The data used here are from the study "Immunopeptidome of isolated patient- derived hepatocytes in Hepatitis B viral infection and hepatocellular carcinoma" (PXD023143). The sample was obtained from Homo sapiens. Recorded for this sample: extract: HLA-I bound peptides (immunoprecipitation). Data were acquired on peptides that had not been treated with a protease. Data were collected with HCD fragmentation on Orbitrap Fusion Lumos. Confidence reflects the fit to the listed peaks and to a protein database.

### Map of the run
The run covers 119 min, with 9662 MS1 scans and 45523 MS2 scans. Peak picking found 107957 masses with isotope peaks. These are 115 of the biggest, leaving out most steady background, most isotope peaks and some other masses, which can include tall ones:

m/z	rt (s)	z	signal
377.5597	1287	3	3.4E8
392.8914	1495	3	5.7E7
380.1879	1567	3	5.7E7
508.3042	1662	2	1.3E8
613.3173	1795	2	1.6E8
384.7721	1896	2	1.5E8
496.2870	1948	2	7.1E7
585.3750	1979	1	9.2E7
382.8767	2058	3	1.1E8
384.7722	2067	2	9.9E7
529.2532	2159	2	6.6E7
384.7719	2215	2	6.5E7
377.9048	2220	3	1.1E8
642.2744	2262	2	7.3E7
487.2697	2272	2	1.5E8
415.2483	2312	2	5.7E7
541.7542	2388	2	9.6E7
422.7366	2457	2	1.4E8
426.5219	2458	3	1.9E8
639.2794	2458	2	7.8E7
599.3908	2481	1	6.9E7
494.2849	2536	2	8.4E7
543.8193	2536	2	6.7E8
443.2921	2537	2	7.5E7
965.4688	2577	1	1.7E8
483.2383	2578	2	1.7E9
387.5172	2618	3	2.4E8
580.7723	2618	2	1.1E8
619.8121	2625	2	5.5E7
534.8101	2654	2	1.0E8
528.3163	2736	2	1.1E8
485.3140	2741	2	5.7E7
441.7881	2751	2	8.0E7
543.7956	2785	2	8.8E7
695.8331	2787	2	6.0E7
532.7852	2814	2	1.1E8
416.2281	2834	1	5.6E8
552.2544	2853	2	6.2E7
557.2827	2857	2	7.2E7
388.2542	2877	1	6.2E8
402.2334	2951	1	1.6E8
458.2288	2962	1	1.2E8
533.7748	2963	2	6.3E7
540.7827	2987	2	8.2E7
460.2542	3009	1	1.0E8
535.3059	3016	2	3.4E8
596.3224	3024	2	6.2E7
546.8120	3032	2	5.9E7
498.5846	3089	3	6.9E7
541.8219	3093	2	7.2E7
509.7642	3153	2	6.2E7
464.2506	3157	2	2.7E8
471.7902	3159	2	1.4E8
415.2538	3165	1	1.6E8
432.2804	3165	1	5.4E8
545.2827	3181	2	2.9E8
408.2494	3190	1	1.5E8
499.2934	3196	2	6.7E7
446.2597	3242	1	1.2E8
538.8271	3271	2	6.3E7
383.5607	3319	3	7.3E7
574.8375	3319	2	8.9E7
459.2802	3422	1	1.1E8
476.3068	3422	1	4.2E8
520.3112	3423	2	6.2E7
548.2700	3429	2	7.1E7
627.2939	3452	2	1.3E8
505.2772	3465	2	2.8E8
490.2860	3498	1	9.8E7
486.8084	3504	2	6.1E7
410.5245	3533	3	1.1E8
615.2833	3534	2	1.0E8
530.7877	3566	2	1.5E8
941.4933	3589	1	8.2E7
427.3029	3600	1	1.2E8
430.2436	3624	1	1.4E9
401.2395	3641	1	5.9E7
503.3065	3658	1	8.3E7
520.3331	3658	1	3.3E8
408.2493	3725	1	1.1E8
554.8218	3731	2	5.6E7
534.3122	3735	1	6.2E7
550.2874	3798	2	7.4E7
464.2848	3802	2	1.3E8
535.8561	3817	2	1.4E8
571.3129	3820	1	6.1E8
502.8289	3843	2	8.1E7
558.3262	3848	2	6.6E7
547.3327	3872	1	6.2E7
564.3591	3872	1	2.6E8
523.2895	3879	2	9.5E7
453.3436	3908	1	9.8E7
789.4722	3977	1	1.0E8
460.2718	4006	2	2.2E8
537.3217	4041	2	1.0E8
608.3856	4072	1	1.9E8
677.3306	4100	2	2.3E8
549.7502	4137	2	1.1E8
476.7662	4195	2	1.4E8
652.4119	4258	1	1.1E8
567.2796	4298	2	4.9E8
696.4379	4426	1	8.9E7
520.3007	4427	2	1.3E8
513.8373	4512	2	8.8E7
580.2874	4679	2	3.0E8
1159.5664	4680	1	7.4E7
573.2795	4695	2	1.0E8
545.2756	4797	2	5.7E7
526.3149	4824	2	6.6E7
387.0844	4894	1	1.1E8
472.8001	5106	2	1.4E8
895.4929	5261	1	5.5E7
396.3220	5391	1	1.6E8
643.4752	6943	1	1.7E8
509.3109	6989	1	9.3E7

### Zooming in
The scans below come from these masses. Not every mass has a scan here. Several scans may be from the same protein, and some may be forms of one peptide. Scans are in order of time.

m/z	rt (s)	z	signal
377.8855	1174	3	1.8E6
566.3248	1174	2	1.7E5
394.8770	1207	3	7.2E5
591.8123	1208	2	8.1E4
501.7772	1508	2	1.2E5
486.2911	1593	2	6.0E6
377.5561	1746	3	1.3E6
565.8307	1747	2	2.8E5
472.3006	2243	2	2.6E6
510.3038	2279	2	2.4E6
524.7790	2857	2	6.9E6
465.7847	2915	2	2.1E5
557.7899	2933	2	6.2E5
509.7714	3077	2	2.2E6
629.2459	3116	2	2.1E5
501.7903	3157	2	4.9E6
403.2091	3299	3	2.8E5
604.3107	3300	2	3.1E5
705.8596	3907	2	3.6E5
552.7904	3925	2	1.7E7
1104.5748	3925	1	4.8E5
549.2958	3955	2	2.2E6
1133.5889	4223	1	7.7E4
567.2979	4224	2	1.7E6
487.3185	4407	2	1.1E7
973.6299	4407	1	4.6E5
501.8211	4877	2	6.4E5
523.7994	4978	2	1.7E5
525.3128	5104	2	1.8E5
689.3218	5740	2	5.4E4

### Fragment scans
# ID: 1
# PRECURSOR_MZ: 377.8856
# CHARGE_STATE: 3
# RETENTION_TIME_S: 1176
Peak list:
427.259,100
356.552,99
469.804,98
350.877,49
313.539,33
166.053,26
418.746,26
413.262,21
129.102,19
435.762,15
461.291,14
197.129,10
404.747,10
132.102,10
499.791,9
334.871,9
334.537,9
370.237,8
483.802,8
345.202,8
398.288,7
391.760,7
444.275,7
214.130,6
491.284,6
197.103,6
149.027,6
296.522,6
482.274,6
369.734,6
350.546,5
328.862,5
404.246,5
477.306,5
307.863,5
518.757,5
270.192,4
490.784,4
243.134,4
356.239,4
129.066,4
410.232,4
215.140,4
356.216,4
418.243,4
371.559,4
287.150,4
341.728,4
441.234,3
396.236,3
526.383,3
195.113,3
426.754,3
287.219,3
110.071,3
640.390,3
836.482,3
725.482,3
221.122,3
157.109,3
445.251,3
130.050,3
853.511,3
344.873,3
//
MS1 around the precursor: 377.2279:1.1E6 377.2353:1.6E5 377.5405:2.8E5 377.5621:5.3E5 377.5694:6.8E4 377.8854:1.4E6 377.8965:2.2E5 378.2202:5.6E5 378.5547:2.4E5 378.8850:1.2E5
Peptide: GRLKARGNIM(ox)
P(correct): 0.99
Protein: Peroxisomal multifunctional enzyme type 2 (HSD17B4, P51659)
Peak assignments: b8^2 (427.259); precursor-CH4SO^3 (356.552); y1 (166.053); b8-NH3^2 (418.746); int(KARG) (413.262); b7^2 (370.237); b9^2 (483.802); int(RLK) (398.288); b2 (214.130); b2-NH3 (197.103); int(KAR) (356.239); y2-CH4SO (215.140); b6^2 (341.728); b8-NH3 (836.482); b8 (853.511)

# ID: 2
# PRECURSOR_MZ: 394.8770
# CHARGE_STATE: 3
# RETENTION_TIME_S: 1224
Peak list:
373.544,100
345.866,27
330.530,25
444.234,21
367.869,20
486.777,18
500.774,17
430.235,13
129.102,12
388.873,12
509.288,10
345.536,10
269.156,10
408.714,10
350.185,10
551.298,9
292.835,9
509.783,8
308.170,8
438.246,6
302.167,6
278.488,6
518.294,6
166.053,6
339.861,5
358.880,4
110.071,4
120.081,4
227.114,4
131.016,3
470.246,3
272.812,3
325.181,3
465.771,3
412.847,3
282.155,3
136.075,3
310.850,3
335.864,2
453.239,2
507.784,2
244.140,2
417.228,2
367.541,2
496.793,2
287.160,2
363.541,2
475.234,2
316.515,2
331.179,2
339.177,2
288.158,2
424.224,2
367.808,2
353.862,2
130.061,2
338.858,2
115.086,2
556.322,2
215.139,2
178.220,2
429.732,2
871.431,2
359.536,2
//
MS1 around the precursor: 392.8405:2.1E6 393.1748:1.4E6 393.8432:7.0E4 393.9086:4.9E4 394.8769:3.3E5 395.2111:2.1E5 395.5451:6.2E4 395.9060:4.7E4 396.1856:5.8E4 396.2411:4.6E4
Peptide: SRYRNRALM(ox)
P(correct): 0.99
Protein: ICOS ligand (ICOSLG, O75144)
Peak assignments: precursor-CH4SO^3 (373.544); b7-NH3^2 (444.234); b8-NH3^2 (500.774); precursor-H2O^3 (388.873); b8^2 (509.288); b6-NH3^2 (408.714); y7-CH4SO^2 (438.246); y1 (166.053); b2-NH3 (227.114); y7^2 (470.246); b4^2 (282.155); imm(Y) (136.075); b2 (244.140); b6^2 (417.228); b5^2 (339.177); y5-CH4SO (556.322); y2-CH4SO (215.139)

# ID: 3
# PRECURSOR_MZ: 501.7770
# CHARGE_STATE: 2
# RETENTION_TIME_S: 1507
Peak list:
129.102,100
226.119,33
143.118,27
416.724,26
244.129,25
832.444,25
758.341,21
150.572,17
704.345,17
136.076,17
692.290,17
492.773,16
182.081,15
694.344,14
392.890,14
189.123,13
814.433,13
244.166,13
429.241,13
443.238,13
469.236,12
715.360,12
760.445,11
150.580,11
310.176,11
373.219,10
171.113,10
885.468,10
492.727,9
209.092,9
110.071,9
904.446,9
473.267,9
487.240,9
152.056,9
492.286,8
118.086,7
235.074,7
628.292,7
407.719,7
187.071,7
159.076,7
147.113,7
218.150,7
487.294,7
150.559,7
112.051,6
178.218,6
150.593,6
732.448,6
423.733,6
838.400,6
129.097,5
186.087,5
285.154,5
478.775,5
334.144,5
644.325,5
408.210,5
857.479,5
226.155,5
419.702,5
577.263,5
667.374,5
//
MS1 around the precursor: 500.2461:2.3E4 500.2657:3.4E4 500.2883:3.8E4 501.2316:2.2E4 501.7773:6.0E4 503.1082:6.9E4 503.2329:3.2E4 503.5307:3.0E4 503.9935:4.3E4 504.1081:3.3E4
Peptide: GLKEKEEAV
P(correct): 0.99
Protein: RNA-binding protein 42 (RBM42, Q9BTD8)
Peak assignments: a2 (143.118); y7^2 (416.724); y7 (832.444); y6 (704.345); precursor-H2O^2 (492.773); y2 (189.123); b7 (814.433); b8^2 (443.238); b2 (171.113); b8 (885.468); y8^2 (473.267); y1 (118.086); b7^2 (407.719); y7-NH3^2 (408.210); b6-H2O (667.374)

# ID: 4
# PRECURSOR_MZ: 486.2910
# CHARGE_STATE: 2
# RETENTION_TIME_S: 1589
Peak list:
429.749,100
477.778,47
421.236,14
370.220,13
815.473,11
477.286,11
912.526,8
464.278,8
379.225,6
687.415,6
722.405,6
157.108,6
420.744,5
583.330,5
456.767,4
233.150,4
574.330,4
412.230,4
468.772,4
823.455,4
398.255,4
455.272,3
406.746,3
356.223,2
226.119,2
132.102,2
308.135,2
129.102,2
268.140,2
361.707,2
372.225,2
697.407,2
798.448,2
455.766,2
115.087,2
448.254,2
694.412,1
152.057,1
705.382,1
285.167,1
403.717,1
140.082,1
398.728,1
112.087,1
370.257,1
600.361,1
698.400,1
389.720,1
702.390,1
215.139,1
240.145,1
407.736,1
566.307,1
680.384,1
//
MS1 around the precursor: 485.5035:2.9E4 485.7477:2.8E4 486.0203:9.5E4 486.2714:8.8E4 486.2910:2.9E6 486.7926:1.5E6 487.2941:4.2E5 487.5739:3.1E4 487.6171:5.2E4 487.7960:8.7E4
Peptide: RQIGQRTI
P(correct): 0.99
Protein: Cytochrome c oxidase subunit 7A2, mitochondrial (COX7A2, P14406)
Peak assignments: precursor-NH3^2 (477.778); b6^2 (370.220); y7 (815.473); precursor-H2O^2 (477.286); y6 (687.415); b6-NH3 (722.405); b7^2 (420.744); b5 (583.330); y2 (233.150); y5 (574.330); b7-NH3^2 (412.230); b7-NH3 (823.455); b3 (398.255); b4 (455.272); y1 (132.102); b2-NH3 (268.140); b6-NH3^2 (361.707); y3-NH3 (372.225); y7-NH3 (798.448); b2 (285.167); imm(R-NH3) (112.087); a3 (370.257); y2-H2O (215.139); b5-NH3 (566.307)

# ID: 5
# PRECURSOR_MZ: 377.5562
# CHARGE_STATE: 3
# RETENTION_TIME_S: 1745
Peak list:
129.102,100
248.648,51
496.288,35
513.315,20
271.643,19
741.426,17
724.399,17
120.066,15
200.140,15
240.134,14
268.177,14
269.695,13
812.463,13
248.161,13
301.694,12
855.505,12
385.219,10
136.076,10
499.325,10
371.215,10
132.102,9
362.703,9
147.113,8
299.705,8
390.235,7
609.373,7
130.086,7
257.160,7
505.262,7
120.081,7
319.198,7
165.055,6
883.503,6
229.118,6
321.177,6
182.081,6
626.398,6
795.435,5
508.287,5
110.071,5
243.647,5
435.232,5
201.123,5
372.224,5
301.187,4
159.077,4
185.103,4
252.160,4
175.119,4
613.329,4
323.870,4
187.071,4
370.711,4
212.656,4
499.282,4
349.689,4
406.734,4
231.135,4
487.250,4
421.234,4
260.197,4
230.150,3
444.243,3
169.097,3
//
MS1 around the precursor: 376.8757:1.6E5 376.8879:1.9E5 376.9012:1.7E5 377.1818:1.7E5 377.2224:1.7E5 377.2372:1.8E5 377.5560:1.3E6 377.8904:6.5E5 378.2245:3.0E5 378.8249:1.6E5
Peptide: KRLDLDAAKT
P(correct): 0.99
Protein: Endophilin-B1 (SH3GLB1, Q9Y371)
Peak assignments: b4-NH3^2 (248.648); b4-NH3 (496.288); b4 (513.315); b6 (741.426); b6-NH3 (724.399); y1 (120.066); int(AK) (200.140); b2-NH3 (268.177); b7 (812.463); y2 (248.161); a8 (855.505); int(RLD) (385.219); b6^2 (371.215); b6-NH3^2 (362.703); y4 (390.235); b5-NH3 (609.373); b4^2 (257.160); y5 (505.262); y3 (319.198); b8 (883.503); int(LD) (229.118); b5 (626.398); b7-NH3 (795.435); int(LD-CO) (201.123); y4-H2O (372.224); y3-H2O (301.187); int(DA-CO) (159.077); int(DA) (187.071); b7^2 (406.734); y2-NH3 (231.135); y5-H2O (487.250); y2-H2O (230.150)

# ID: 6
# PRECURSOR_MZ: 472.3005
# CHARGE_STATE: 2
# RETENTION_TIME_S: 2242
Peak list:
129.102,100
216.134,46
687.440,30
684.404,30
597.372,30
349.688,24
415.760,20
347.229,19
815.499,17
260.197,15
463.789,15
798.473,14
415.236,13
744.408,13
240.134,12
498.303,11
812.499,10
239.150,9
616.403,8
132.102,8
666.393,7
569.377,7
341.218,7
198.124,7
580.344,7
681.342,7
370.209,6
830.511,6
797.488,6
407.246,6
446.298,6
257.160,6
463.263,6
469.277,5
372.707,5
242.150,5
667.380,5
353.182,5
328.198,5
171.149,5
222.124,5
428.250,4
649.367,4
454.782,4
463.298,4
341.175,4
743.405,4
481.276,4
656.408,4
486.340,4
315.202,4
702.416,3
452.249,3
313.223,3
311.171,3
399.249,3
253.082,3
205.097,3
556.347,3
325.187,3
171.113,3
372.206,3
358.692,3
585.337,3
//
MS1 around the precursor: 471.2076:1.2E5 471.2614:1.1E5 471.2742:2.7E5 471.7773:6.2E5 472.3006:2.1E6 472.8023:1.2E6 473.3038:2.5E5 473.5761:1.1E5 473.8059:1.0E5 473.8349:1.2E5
Peptide: KQAGLVSKI
P(correct): 0.99
Protein: Enoyl-CoA hydratase, mitochondrial (ECHS1, P30084)
Peak assignments: int(SK) (216.134); y7 (687.440); b7 (684.404); b6 (597.372); y3 (347.229); y8 (815.499); y2 (260.197); precursor-NH3^2 (463.789); y8-NH3 (798.473); b2-NH3 (240.134); b5 (498.303); b8 (812.499); b2-H2O (239.150); y6 (616.403); y1 (132.102); b7-H2O (666.393); a6 (569.377); int(AGLV) (341.218); int(SK-H2O) (198.124); b6-NH3 (580.344); int(QAGL) (370.209); y8-H2O (797.488); y4 (446.298); b2 (257.160); int(AGL) (242.150); b7-NH3 (667.380); b3 (328.198); precursor-H2O^2 (463.298); b5-NH3 (481.276); a7 (656.408); int(VSK) (315.202); b3-NH3 (311.171); y8-H2O^2 (399.249); int(GL) (171.113)

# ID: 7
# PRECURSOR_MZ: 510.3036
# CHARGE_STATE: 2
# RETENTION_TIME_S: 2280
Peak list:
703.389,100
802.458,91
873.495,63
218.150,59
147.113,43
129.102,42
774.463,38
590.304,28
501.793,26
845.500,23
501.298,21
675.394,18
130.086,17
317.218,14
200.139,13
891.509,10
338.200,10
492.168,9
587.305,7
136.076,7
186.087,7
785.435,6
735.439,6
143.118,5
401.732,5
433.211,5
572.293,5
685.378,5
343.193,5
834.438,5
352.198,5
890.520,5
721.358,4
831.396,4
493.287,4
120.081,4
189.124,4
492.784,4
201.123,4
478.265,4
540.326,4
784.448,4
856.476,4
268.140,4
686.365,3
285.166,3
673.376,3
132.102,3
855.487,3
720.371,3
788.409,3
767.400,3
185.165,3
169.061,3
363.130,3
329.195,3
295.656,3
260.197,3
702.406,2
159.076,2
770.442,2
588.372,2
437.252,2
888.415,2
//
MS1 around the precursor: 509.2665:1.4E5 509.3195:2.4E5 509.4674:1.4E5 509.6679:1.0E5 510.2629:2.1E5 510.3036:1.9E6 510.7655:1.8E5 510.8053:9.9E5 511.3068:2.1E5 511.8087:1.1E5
Peptide: QRFASIVAK
P(correct): 0.99
Protein: Protein strawberry notch homolog 1 (SBNO1, A3KN83)
Peak assignments: b6 (703.389); b7 (802.458); b8 (873.495); y2 (218.150); y1 (147.113); y1-H2O (129.102); a7 (774.463); b5 (590.304); precursor-NH3^2 (501.793); a8 (845.500); precursor-H2O^2 (501.298); a6 (675.394); y1-NH3 (130.086); y3 (317.218); y2-H2O (200.139); b7-NH3 (785.435); y7 (735.439); b7^2 (401.732); b5-H2O (572.293); b6-H2O (685.378); b6-H2O^2 (343.193); b6^2 (352.198); imm(F) (120.081); y2-NH3 (201.123); b7-H2O (784.448); b2-NH3 (268.140); b6-NH3 (686.365); b2 (285.166); b8-H2O (855.487); b5^2 (295.656); int(AS) (159.076); y6 (588.372); b8^2 (437.252)

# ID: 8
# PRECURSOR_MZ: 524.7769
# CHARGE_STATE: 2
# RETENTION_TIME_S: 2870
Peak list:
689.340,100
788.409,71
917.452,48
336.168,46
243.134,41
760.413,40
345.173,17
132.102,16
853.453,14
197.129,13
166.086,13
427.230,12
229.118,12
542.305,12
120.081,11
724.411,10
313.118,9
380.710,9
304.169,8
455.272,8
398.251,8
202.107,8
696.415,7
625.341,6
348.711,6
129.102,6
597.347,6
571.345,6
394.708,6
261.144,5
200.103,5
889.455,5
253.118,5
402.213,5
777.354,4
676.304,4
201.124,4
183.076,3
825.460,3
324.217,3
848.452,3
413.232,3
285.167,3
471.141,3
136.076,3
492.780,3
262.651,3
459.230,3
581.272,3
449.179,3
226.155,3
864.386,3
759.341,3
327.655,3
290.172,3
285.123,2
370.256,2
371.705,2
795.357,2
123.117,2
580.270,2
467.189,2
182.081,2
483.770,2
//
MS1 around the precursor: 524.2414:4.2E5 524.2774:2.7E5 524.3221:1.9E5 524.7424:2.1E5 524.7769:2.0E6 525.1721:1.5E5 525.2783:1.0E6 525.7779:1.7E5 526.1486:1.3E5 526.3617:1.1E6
Peptide: RQLGSM(ox)VEI
P(correct): 0.99
Protein: E3 ubiquitin-protein ligase TRIM39 (TRIM39, Q9HCM9)
Peak assignments: b6 (689.340); b7 (788.409); b8 (917.452); b6-H2O^2 (336.168); y2-H2O (243.134); a7 (760.413); b6^2 (345.173); y1 (132.102); b8-CH4SO (853.453); int(VE) (229.118); b5 (542.305); b7-CH4SO (724.411); b4 (455.272); b3 (398.251); b6-CH4SO (625.341); b7^2 (394.708); y2 (261.144); a8 (889.455); int(VE-CO) (201.124); b2 (285.167); precursor-CH4SO^2 (492.780); b5-H2O^2 (262.651); b8^2 (459.230); a3 (370.256)

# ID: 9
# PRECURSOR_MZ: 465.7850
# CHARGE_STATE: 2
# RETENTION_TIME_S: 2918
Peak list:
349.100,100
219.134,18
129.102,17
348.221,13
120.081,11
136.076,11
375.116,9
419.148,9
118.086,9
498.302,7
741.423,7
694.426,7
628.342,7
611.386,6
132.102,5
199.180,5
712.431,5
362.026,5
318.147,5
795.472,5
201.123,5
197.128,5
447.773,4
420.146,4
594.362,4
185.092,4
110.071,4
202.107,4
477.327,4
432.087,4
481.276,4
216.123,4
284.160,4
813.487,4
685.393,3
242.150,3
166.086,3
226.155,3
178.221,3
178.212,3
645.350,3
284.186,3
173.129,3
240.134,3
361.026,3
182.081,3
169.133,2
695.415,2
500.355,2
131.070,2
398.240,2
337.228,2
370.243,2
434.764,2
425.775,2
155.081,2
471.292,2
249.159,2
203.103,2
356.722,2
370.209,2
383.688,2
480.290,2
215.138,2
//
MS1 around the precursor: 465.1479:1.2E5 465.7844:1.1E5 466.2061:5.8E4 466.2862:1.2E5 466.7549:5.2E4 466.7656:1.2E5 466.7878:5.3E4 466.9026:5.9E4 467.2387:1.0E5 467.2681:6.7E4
Peptide: KQLQLTTV
P(correct): 0.99
Protein: GPI inositol-deacylase (PGAP1, Q75T13)
Peak assignments: y2 (219.134); y1 (118.086); b4 (498.302); b6-H2O (694.426); b5 (611.386); b6 (712.431); b7-H2O (795.472); y2-H2O (201.123); b5-NH3 (594.362); b4-NH3 (481.276); b7 (813.487); b2-NH3 (240.134); b6-NH3 (695.415); b7-H2O^2 (398.240); b3 (370.243); b6^2 (356.722); int(QLQ) (370.209); b4-H2O (480.290)

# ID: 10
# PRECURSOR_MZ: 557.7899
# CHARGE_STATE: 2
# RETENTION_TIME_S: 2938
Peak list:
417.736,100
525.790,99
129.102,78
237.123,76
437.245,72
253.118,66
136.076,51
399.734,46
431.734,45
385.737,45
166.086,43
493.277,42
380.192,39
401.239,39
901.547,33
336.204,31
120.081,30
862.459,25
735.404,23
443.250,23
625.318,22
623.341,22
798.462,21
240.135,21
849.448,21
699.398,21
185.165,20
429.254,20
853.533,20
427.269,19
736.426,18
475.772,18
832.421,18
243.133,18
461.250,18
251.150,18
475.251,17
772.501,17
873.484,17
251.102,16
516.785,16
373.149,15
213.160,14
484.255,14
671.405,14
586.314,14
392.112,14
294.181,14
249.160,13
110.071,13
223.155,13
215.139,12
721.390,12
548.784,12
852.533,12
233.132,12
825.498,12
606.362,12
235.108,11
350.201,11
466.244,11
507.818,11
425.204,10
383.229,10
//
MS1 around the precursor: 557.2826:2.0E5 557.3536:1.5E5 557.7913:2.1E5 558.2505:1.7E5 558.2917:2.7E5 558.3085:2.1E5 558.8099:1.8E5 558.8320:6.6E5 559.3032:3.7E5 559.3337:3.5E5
Peptide: GRKPM(ox)LYSF
P(correct): 0.99
Protein: Carnitine O-palmitoyltransferase 1, liver isoform (CPT1A, P50416)
Peak assignments: precursor-CH4SO^2 (525.790); y2 (253.118); imm(Y) (136.076); b7^2 (431.734); y1 (166.086); imm(F) (120.081); b7 (862.459); b7-CH4SO (798.462); b6 (699.398); b8^2 (475.251); a6 (671.405); b5 (586.314); precursor-H2O^2 (548.784); y2-H2O (235.108); b6^2 (350.201); b8-H2O^2 (466.244)

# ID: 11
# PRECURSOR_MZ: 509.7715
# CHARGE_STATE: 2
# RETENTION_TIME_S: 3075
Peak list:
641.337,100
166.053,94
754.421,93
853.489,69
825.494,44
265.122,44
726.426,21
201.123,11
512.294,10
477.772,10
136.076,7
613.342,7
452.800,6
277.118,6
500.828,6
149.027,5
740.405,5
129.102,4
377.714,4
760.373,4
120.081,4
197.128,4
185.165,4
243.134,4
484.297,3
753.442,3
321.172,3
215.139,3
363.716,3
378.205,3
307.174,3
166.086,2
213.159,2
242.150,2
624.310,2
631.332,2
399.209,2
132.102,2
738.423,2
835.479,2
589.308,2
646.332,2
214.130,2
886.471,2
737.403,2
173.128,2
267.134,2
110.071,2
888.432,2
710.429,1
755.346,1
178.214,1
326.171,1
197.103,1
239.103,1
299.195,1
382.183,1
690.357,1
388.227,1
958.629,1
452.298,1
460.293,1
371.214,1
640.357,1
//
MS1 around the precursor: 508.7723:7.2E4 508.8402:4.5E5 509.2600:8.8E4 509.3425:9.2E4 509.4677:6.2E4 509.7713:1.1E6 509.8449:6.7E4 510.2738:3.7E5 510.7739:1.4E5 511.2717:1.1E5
Peptide: GRNALEIVM(ox)
P(correct): 0.99
Protein: Protein strawberry notch homolog 1 (SBNO1, A3KN83)
Peak assignments: b6 (641.337); y1 (166.053); b7 (754.421); b8 (853.489); a8 (825.494); y2 (265.122); a7 (726.426); y2-CH4SO (201.123); b5 (512.294); precursor-CH4SO^2 (477.772); a6 (613.342); b7^2 (377.714); int(IV-CO) (185.165); int(LE) (243.134); a5 (484.297); b6^2 (321.172); int(LE-CO) (215.139); y3 (378.205); int(IV) (213.159); b6-NH3 (624.310); b4 (399.209); b8-H2O (835.479); b2 (214.130); b2-NH3 (197.103); b4-NH3 (382.183); a4 (371.214)

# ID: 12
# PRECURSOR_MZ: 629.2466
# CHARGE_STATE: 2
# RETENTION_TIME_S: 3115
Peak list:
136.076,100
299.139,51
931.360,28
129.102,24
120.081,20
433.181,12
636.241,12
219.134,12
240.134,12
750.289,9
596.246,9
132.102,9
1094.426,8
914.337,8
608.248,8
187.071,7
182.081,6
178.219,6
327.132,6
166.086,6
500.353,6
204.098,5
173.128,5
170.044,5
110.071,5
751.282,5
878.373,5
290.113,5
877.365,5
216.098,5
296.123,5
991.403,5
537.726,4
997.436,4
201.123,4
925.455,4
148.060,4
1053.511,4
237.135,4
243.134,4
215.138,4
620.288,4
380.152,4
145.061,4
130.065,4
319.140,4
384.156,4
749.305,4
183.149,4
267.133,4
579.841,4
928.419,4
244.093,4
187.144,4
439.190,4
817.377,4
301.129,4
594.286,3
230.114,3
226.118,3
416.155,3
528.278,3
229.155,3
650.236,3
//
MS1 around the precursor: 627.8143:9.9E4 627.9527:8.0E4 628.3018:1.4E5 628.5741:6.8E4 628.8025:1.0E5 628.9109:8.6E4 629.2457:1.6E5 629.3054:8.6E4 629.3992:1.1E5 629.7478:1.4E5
Peptide: YYGYDYHNY
P(correct): 0.99
Protein: Heterogeneous nuclear ribonucleoprotein Q (SYNCRIP, O60506)
Peak assignments: imm(Y) (136.076); a2 (299.139); y7 (931.360); y3 (433.181); y4 (596.246); y8 (1094.426); y7-NH3 (914.337); y1 (182.081); b2 (327.132); imm(H) (110.071); y4-NH3^2 (290.113); y2 (296.123); b3 (384.156); int(YH) (301.129); y3-NH3 (416.155)

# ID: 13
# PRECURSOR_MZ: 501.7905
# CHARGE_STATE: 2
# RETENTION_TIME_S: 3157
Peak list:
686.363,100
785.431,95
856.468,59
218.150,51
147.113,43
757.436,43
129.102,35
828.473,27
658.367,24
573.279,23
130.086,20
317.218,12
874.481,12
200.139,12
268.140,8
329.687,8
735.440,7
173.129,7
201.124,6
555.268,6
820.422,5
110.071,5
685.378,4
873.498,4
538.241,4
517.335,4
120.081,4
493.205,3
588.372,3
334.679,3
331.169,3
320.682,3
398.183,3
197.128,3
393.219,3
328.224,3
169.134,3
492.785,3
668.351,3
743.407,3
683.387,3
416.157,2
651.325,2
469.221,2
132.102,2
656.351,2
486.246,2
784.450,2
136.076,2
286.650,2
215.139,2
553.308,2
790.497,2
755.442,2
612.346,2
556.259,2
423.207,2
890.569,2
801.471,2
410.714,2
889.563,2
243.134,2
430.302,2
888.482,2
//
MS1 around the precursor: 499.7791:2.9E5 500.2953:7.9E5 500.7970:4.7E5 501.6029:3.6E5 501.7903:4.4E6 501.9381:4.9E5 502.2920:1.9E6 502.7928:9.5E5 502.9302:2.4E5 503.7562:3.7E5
Against scan 7, this peptide measures about 17.03 Da lighter. Shared peaks include that scan's y1, y2, y3, y6 and y7. Shifted by that mass, divided by the ion's charge: scan 7's b2 to 268.140, b5 to 573.279, b6 to 686.363, b7 to 785.431, b7^2 to 393.219.
Peptide: (pyro)-QRFASIVAK
P(correct): 0.99
Protein: Protein strawberry notch homolog 1 (SBNO1, A3KN83)
Peak assignments: b6 (686.363); b7 (785.431); b8 (856.468); y2 (218.150); y1 (147.113); a7 (757.436); y1-H2O (129.102); a8 (828.473); a6 (658.367); b5 (573.279); y1-NH3 (130.086); y3 (317.218); y2-H2O (200.139); b2 (268.140); y7 (735.440); y2-NH3 (201.124); b5-H2O (555.268); y5 (517.335); imm(F) (120.081); y6 (588.372); b6-H2O^2 (334.679); b3-NH3 (398.183); b7^2 (393.219); precursor-H2O^2 (492.785); b6-H2O (668.351); b4-NH3 (469.221); b4 (486.246); y4 (430.302)

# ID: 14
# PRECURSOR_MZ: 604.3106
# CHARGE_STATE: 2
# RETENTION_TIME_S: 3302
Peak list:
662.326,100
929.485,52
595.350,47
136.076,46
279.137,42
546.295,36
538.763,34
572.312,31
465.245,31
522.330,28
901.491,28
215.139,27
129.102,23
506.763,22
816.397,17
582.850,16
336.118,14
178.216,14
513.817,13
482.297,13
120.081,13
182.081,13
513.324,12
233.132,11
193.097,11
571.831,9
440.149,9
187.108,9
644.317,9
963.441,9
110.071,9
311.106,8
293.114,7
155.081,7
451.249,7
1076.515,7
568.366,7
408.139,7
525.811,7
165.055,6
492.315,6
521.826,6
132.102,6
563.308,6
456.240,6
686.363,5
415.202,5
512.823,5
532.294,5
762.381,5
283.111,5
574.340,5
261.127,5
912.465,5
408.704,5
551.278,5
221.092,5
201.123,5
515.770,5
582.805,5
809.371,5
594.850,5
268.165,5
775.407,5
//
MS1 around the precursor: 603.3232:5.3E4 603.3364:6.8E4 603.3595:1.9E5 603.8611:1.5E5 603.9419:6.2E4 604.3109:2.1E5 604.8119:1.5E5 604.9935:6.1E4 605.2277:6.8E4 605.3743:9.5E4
Peptide: KRFDDPGLM(ox)L
P(correct): 0.90
Protein: X-ray repair cross-complementing protein 6 (XRCC6, P12956)
Peak assignments: b5 (662.326); b8 (929.485); y2 (279.137); y5 (546.295); b9^2 (538.763); precursor-CH4SO^2 (572.312); b8^2 (465.245); a8 (901.491); y2-CH4SO (215.139); b7 (816.397); y5-CH4SO (482.297); imm(F) (120.081); b5-H2O (644.317); b9 (1076.515); y1 (132.102); b8-H2O^2 (456.240); int(PGLM(ox)) (415.202); y2-H2O (261.127); b8-NH3 (912.465); b7^2 (408.704); int(PGL) (268.165)

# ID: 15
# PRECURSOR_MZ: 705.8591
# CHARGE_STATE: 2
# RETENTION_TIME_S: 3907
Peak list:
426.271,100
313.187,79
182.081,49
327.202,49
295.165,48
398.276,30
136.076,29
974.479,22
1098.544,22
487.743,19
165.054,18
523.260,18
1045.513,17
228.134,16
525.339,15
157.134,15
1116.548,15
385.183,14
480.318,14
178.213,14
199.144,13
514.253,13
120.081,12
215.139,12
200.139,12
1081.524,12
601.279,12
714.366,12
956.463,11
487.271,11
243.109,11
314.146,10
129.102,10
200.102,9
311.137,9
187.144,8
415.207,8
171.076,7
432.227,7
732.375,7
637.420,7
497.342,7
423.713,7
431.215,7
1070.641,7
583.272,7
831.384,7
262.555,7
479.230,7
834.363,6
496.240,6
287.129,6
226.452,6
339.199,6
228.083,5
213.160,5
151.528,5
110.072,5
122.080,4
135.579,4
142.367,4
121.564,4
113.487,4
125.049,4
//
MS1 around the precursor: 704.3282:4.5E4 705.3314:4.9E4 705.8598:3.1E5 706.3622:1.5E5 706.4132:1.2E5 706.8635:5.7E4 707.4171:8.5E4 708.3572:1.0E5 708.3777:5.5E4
Peptide: LTDTTSLNQAALY
P(correct): 0.99
Protein: Peroxisomal multifunctional enzyme type 2 (HSD17B4, P51659)
Peak assignments: y1 (182.081); y2 (295.165); imm(Y) (136.076); b9 (974.479); b11-H2O (1098.544); b10 (1045.513); b11 (1116.548); int(NQAA) (385.183); b5-H2O (514.253); b2 (215.139); b6-H2O (601.279); b7-H2O (714.366); b9-H2O (956.463); int(NQA) (314.146); a2 (187.144); b7 (732.375); b4 (431.215)

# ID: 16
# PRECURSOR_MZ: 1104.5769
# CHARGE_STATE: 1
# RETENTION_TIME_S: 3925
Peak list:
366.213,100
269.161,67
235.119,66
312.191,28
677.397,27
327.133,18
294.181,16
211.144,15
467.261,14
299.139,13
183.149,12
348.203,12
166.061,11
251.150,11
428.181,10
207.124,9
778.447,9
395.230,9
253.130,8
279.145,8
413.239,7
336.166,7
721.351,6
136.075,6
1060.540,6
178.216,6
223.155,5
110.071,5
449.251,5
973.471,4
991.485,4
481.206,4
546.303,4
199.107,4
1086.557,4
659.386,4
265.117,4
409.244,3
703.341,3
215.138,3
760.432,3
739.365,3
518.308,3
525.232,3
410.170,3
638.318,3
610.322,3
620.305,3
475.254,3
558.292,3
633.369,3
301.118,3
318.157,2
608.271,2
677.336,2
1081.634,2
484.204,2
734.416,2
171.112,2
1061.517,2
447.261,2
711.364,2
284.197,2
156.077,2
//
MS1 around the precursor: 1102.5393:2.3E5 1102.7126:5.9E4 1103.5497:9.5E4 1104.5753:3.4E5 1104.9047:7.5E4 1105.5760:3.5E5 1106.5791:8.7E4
Peptide: YYTPITPHL
P(correct): 0.99
Protein: Polypyrimidine tract-binding protein 3 (PTBP3, O95758)
Peak assignments: y3 (366.213); y2 (269.161); int(PH) (235.119); int(TPI) (312.191); y6 (677.397); b2 (327.133); int(TPI-H2O) (294.181); int(PI) (211.144); y4 (467.261); a2 (299.139); int(PI-CO) (183.149); y3-H2O (348.203); y2-H2O (251.150); b3 (428.181); int(PH-CO) (207.124); y7 (778.447); int(TPIT) (413.239); int(TPH) (336.166); b6-H2O (721.351); imm(Y) (136.075); imm(H) (110.071); y4-H2O (449.251); b8 (973.471); int(PITPH) (546.303); int(TP) (199.107); precursor-H2O (1086.557); y6-H2O (659.386); int(YT) (265.117); int(PITP) (409.244); int(IT) (215.138); y7-H2O (760.432); b6 (739.365); b4 (525.232); b5 (638.318); a5 (610.322); b5-H2O (620.305); int(YTPI) (475.254); int(TPH-H2O) (318.157); int(TP-CO) (171.112)

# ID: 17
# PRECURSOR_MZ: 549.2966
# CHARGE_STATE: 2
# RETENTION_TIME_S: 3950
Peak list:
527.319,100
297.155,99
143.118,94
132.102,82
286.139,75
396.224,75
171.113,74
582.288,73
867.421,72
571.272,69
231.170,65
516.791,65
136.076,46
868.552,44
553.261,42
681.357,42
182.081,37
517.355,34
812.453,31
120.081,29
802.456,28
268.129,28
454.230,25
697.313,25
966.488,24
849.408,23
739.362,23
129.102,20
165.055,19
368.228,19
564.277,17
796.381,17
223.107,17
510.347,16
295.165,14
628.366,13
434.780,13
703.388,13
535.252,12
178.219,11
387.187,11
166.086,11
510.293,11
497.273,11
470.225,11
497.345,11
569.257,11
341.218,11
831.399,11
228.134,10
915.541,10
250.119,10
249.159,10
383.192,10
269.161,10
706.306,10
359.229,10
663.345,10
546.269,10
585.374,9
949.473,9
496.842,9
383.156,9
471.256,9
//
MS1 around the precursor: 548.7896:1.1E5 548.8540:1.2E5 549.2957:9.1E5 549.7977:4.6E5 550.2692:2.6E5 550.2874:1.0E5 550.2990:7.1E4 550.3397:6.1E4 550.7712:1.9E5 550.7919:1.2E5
Peptide: GLDPSTPAQVI
P(correct): 0.99
Protein: Phosphatidate phosphatase LPIN1 (LPIN1, Q14693)
Peak assignments: y5 (527.319); int(PAQ) (297.155); a2 (143.118); y1 (132.102); b3 (286.139); int(PAQV) (396.224); b2 (171.113); int(PSTPAQ) (582.288); b9 (867.421); b6 (571.272); y2 (231.170); b6-H2O (553.261); y8 (812.453); b3-H2O (268.129); int(PSTPA) (454.230); b10 (966.488); b9-H2O (849.408); b8 (739.362); y6 (628.366); y5-NH3 (510.293); b5 (470.225); y3-H2O (341.218); int(QV) (228.134); b4 (383.192); y3 (359.229)

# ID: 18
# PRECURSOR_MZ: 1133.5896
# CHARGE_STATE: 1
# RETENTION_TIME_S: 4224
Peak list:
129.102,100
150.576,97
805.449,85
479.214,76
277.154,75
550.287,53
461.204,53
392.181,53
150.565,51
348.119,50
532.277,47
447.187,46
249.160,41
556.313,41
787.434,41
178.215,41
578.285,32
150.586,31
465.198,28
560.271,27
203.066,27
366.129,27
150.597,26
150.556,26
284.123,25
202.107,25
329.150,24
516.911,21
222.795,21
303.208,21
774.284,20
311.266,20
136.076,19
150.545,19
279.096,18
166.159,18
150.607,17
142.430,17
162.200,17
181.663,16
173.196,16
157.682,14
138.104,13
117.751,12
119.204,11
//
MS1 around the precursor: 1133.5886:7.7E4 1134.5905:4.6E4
Peptide: IYDSVKVYF
P(correct): 0.99
Protein: Solute carrier family 25 member 3 (SLC25A3, Q00325)
Peak assignments: b7 (805.449); b4 (479.214); b2 (277.154); a5 (550.287); b4-H2O (461.204); b3 (392.181); int(YDS-H2O) (348.119); a2 (249.160); y4 (556.313); b7-H2O (787.434); b5 (578.285); int(YDSV) (465.198); b5-H2O (560.271); int(YDS) (366.129); y2 (329.150); imm(Y) (136.076)

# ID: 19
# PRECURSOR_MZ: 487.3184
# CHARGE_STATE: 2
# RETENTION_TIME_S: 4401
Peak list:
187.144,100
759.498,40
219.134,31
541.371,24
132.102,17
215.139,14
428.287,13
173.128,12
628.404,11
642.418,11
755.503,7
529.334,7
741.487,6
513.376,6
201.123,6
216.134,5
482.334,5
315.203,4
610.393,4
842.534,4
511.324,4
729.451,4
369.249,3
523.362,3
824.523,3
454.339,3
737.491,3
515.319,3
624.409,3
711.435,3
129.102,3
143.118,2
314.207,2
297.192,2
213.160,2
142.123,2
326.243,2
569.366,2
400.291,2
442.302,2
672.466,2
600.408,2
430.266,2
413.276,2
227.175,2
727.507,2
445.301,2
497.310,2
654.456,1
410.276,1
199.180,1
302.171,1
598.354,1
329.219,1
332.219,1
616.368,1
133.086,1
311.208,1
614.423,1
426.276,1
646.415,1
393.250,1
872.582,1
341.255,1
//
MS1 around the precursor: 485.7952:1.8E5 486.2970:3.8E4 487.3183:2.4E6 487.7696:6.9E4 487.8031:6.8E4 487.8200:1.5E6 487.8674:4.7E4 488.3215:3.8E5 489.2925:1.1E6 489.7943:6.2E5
Peptide: TISKVLLSI
P(correct): 0.99
Protein: Ubiquitin-conjugating enzyme E2 D2 (UBE2D2, P62837) (or a close relative)
Peak assignments: a2 (187.144); y7 (759.498); y2 (219.134); y1 (132.102); b2 (215.139); int(ISKV) (428.287); b6 (642.418); b7 (755.503); b5 (529.334); y7-H2O (741.487); y2-H2O (201.123); int(SK) (216.134); int(SKV) (315.203); b8 (842.534); b5-H2O (511.324); b7-H2O^2 (369.249); b8-H2O (824.523); int(KVLL) (454.339); b7-H2O (737.491); b6-H2O (624.409); y3-H2O (314.207); int(SKV-H2O) (297.192); int(VL) (213.160); int(VLL) (326.243); y6 (672.466); b4 (430.266); int(VLLS) (413.276); int(LL) (227.175); a7 (727.507); y4 (445.301); y6-H2O (654.456); int(LL-CO) (199.180); b3 (302.171); int(ISK) (329.219); y3 (332.219); int(ISK-H2O) (311.208); a6 (614.423); y8 (872.582); int(KVL) (341.255)

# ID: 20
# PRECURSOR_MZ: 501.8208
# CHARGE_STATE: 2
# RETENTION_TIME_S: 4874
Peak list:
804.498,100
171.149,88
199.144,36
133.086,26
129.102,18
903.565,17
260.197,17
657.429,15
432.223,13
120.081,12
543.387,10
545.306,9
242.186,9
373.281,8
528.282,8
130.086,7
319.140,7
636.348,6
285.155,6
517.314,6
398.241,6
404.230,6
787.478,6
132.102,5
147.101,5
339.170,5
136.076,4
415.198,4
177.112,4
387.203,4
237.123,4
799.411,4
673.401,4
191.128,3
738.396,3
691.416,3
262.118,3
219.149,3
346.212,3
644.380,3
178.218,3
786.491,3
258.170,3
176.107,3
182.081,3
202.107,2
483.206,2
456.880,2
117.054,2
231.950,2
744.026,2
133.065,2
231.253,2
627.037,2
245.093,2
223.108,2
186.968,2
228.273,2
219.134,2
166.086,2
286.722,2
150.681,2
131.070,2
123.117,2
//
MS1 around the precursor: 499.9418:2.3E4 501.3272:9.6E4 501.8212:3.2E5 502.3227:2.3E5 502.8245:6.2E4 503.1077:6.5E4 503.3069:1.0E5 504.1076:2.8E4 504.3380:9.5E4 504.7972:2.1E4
Peptide: VVFNGLLKI
P(correct): 0.99
Protein: Protein kinase C epsilon type (PRKCE, Q02156)
Peak assignments: y7 (804.498); a2 (171.149); b2 (199.144); y8 (903.565); y2 (260.197); y6 (657.429); int(FNGL) (432.223); imm(F) (120.081); y5 (543.387); y2-H2O (242.186); y3 (373.281); int(FNG) (319.140); int(NGL) (285.155); int(NGLL) (398.241); y7-NH3 (787.478); y1 (132.102); int(FN) (262.118); b3 (346.212)

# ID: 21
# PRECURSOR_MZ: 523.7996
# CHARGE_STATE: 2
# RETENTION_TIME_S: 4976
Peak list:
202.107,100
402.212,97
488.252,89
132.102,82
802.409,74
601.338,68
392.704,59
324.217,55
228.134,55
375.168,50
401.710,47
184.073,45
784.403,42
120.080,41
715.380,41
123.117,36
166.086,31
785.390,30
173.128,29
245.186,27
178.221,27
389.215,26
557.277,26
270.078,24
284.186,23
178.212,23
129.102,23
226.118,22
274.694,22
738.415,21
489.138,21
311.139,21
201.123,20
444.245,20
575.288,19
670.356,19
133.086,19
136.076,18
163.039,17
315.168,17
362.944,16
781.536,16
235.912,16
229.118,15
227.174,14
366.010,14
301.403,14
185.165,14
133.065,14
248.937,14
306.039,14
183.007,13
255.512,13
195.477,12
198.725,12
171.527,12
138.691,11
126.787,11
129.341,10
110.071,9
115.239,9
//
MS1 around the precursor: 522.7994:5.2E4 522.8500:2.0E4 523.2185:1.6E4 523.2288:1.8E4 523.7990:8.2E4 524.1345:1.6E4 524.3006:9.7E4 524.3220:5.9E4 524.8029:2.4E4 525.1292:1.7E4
Peptide: VQM(ox)ILNSLI
P(correct): 0.99
Protein: Platelet glycoprotein 4 (CD36, P16671)
Peak assignments: b4 (488.252); y1 (132.102); b7 (802.409); b5 (601.338); b2 (228.134); b3 (375.168); b7-H2O (784.403); b6 (715.380); b7-NH3 (785.390); y2 (245.186); b7-CH4SO (738.415); int(LNS) (315.168); y2-H2O (227.174)

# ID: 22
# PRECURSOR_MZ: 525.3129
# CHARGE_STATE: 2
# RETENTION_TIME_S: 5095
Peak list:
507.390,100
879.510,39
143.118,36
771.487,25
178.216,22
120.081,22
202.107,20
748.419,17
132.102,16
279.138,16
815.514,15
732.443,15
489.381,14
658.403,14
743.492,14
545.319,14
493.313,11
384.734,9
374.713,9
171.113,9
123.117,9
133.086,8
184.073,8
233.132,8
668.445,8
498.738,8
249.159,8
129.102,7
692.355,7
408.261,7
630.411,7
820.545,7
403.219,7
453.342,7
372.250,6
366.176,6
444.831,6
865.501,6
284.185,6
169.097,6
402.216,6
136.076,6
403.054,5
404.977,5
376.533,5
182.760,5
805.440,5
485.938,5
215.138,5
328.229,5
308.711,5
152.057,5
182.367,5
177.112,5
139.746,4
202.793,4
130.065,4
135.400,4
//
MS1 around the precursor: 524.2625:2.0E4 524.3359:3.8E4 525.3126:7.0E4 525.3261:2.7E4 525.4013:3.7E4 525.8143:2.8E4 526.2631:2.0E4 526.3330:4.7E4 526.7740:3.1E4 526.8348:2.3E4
Peptide: GLFARIIM(ox)I
P(correct): 0.99
Protein: Solute carrier family 25 member 3 (SLC25A3, Q00325)
Peak assignments: y7 (879.510); a2 (143.118); b7 (771.487); imm(F) (120.081); y1 (132.102); y2 (279.138); y7-CH4SO (815.514); y6 (732.443); b6 (658.403); a7 (743.492); b5 (545.319); precursor-CH4SO^2 (493.313); b2 (171.113); y6-CH4SO (668.445); a6 (630.411); y2-CH4SO (215.138)

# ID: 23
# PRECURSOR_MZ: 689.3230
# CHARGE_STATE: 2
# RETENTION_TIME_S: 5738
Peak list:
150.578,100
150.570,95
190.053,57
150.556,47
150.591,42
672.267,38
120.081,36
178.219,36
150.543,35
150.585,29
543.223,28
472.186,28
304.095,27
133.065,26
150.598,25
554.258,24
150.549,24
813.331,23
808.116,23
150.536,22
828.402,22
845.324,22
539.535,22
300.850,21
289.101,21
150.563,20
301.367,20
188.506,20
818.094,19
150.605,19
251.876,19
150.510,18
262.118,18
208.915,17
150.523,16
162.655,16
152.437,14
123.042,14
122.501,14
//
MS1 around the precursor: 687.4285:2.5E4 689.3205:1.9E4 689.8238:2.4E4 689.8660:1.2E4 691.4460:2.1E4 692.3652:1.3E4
Peptide: (ac)-M(ox)NPAAEAEFNIL
P(correct): 0.90
Protein: Nicotinamide phosphoribosyltransferase (NAMPT, P43490)
Peak assignments: b1 (190.053); b6 (672.267); imm(F) (120.081); b5 (543.223); b4 (472.186); b2 (304.095)

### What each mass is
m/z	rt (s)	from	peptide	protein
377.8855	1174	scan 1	GRLKARGNIM(ox)	HSD17B4
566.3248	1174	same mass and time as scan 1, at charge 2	GRLKARGNIM(ox)	HSD17B4
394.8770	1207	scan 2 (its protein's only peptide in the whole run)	SRYRNRALM(ox)	ICOSLG (rests on one peptide)
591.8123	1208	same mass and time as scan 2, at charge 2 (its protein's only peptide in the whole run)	SRYRNRALM(ox)	ICOSLG (rests on one peptide)
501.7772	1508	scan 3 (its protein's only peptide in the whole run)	GLKEKEEAV	RBM42 (rests on one peptide)
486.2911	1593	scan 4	RQIGQRTI	COX7A2
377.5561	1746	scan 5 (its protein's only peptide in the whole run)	KRLDLDAAKT	SH3GLB1 (rests on one peptide)
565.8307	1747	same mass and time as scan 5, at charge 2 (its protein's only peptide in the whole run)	KRLDLDAAKT	SH3GLB1 (rests on one peptide)
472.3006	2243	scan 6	KQAGLVSKI	ECHS1
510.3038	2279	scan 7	QRFASIVAK	SBNO1
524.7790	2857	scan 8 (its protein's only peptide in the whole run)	RQLGSM(ox)VEI	TRIM39 (rests on one peptide)
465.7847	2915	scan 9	KQLQLTTV	PGAP1
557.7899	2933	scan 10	GRKPM(ox)LYSF	CPT1A
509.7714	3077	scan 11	GRNALEIVM(ox)	SBNO1
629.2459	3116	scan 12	YYGYDYHNY	SYNCRIP
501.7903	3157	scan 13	(pyro)-QRFASIVAK	SBNO1
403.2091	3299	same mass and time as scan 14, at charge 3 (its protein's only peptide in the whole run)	KRFDDPGLM(ox)L	XRCC6 (rests on one peptide)
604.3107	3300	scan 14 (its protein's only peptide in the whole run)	KRFDDPGLM(ox)L	XRCC6 (rests on one peptide)
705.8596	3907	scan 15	LTDTTSLNQAALY	HSD17B4
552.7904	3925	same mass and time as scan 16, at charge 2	YYTPITPHL	PTBP3
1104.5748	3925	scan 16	YYTPITPHL	PTBP3
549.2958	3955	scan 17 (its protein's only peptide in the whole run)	GLDPSTPAQVI	LPIN1 (rests on one peptide)
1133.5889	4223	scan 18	IYDSVKVYF	SLC25A3
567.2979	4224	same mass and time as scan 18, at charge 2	IYDSVKVYF	SLC25A3
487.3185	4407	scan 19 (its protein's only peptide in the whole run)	TISKVLLSI	UBE2D2 (or a close relative) (rests on one peptide)
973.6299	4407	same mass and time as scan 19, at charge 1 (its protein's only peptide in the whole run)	TISKVLLSI	UBE2D2 (or a close relative) (rests on one peptide)
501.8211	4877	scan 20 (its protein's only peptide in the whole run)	VVFNGLLKI	PRKCE (rests on one peptide)
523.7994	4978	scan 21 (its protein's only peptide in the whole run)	VQM(ox)ILNSLI	CD36 (rests on one peptide)
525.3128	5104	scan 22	GLFARIIM(ox)I	SLC25A3
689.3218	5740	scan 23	(ac)-M(ox)NPAAEAEFNIL	NAMPT

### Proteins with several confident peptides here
- Scans 1 and 15: 2 peptides of Peroxisomal multifunctional enzyme type 2 (HSD17B4, P51659). These scans cover residues 493-505 and 712-721 of its 736 residues.
- Scans 7, 11 and 13: 2 peptides of Protein strawberry notch homolog 1 (SBNO1, A3KN83). These scans cover residues 1003-1011 and 1042-1050 of its 1393 residues.
- Scans 18 and 22: 2 peptides of Solute carrier family 25 member 3 (SLC25A3, Q00325). These scans cover residues 314-322 and 332-340 of its 362 residues.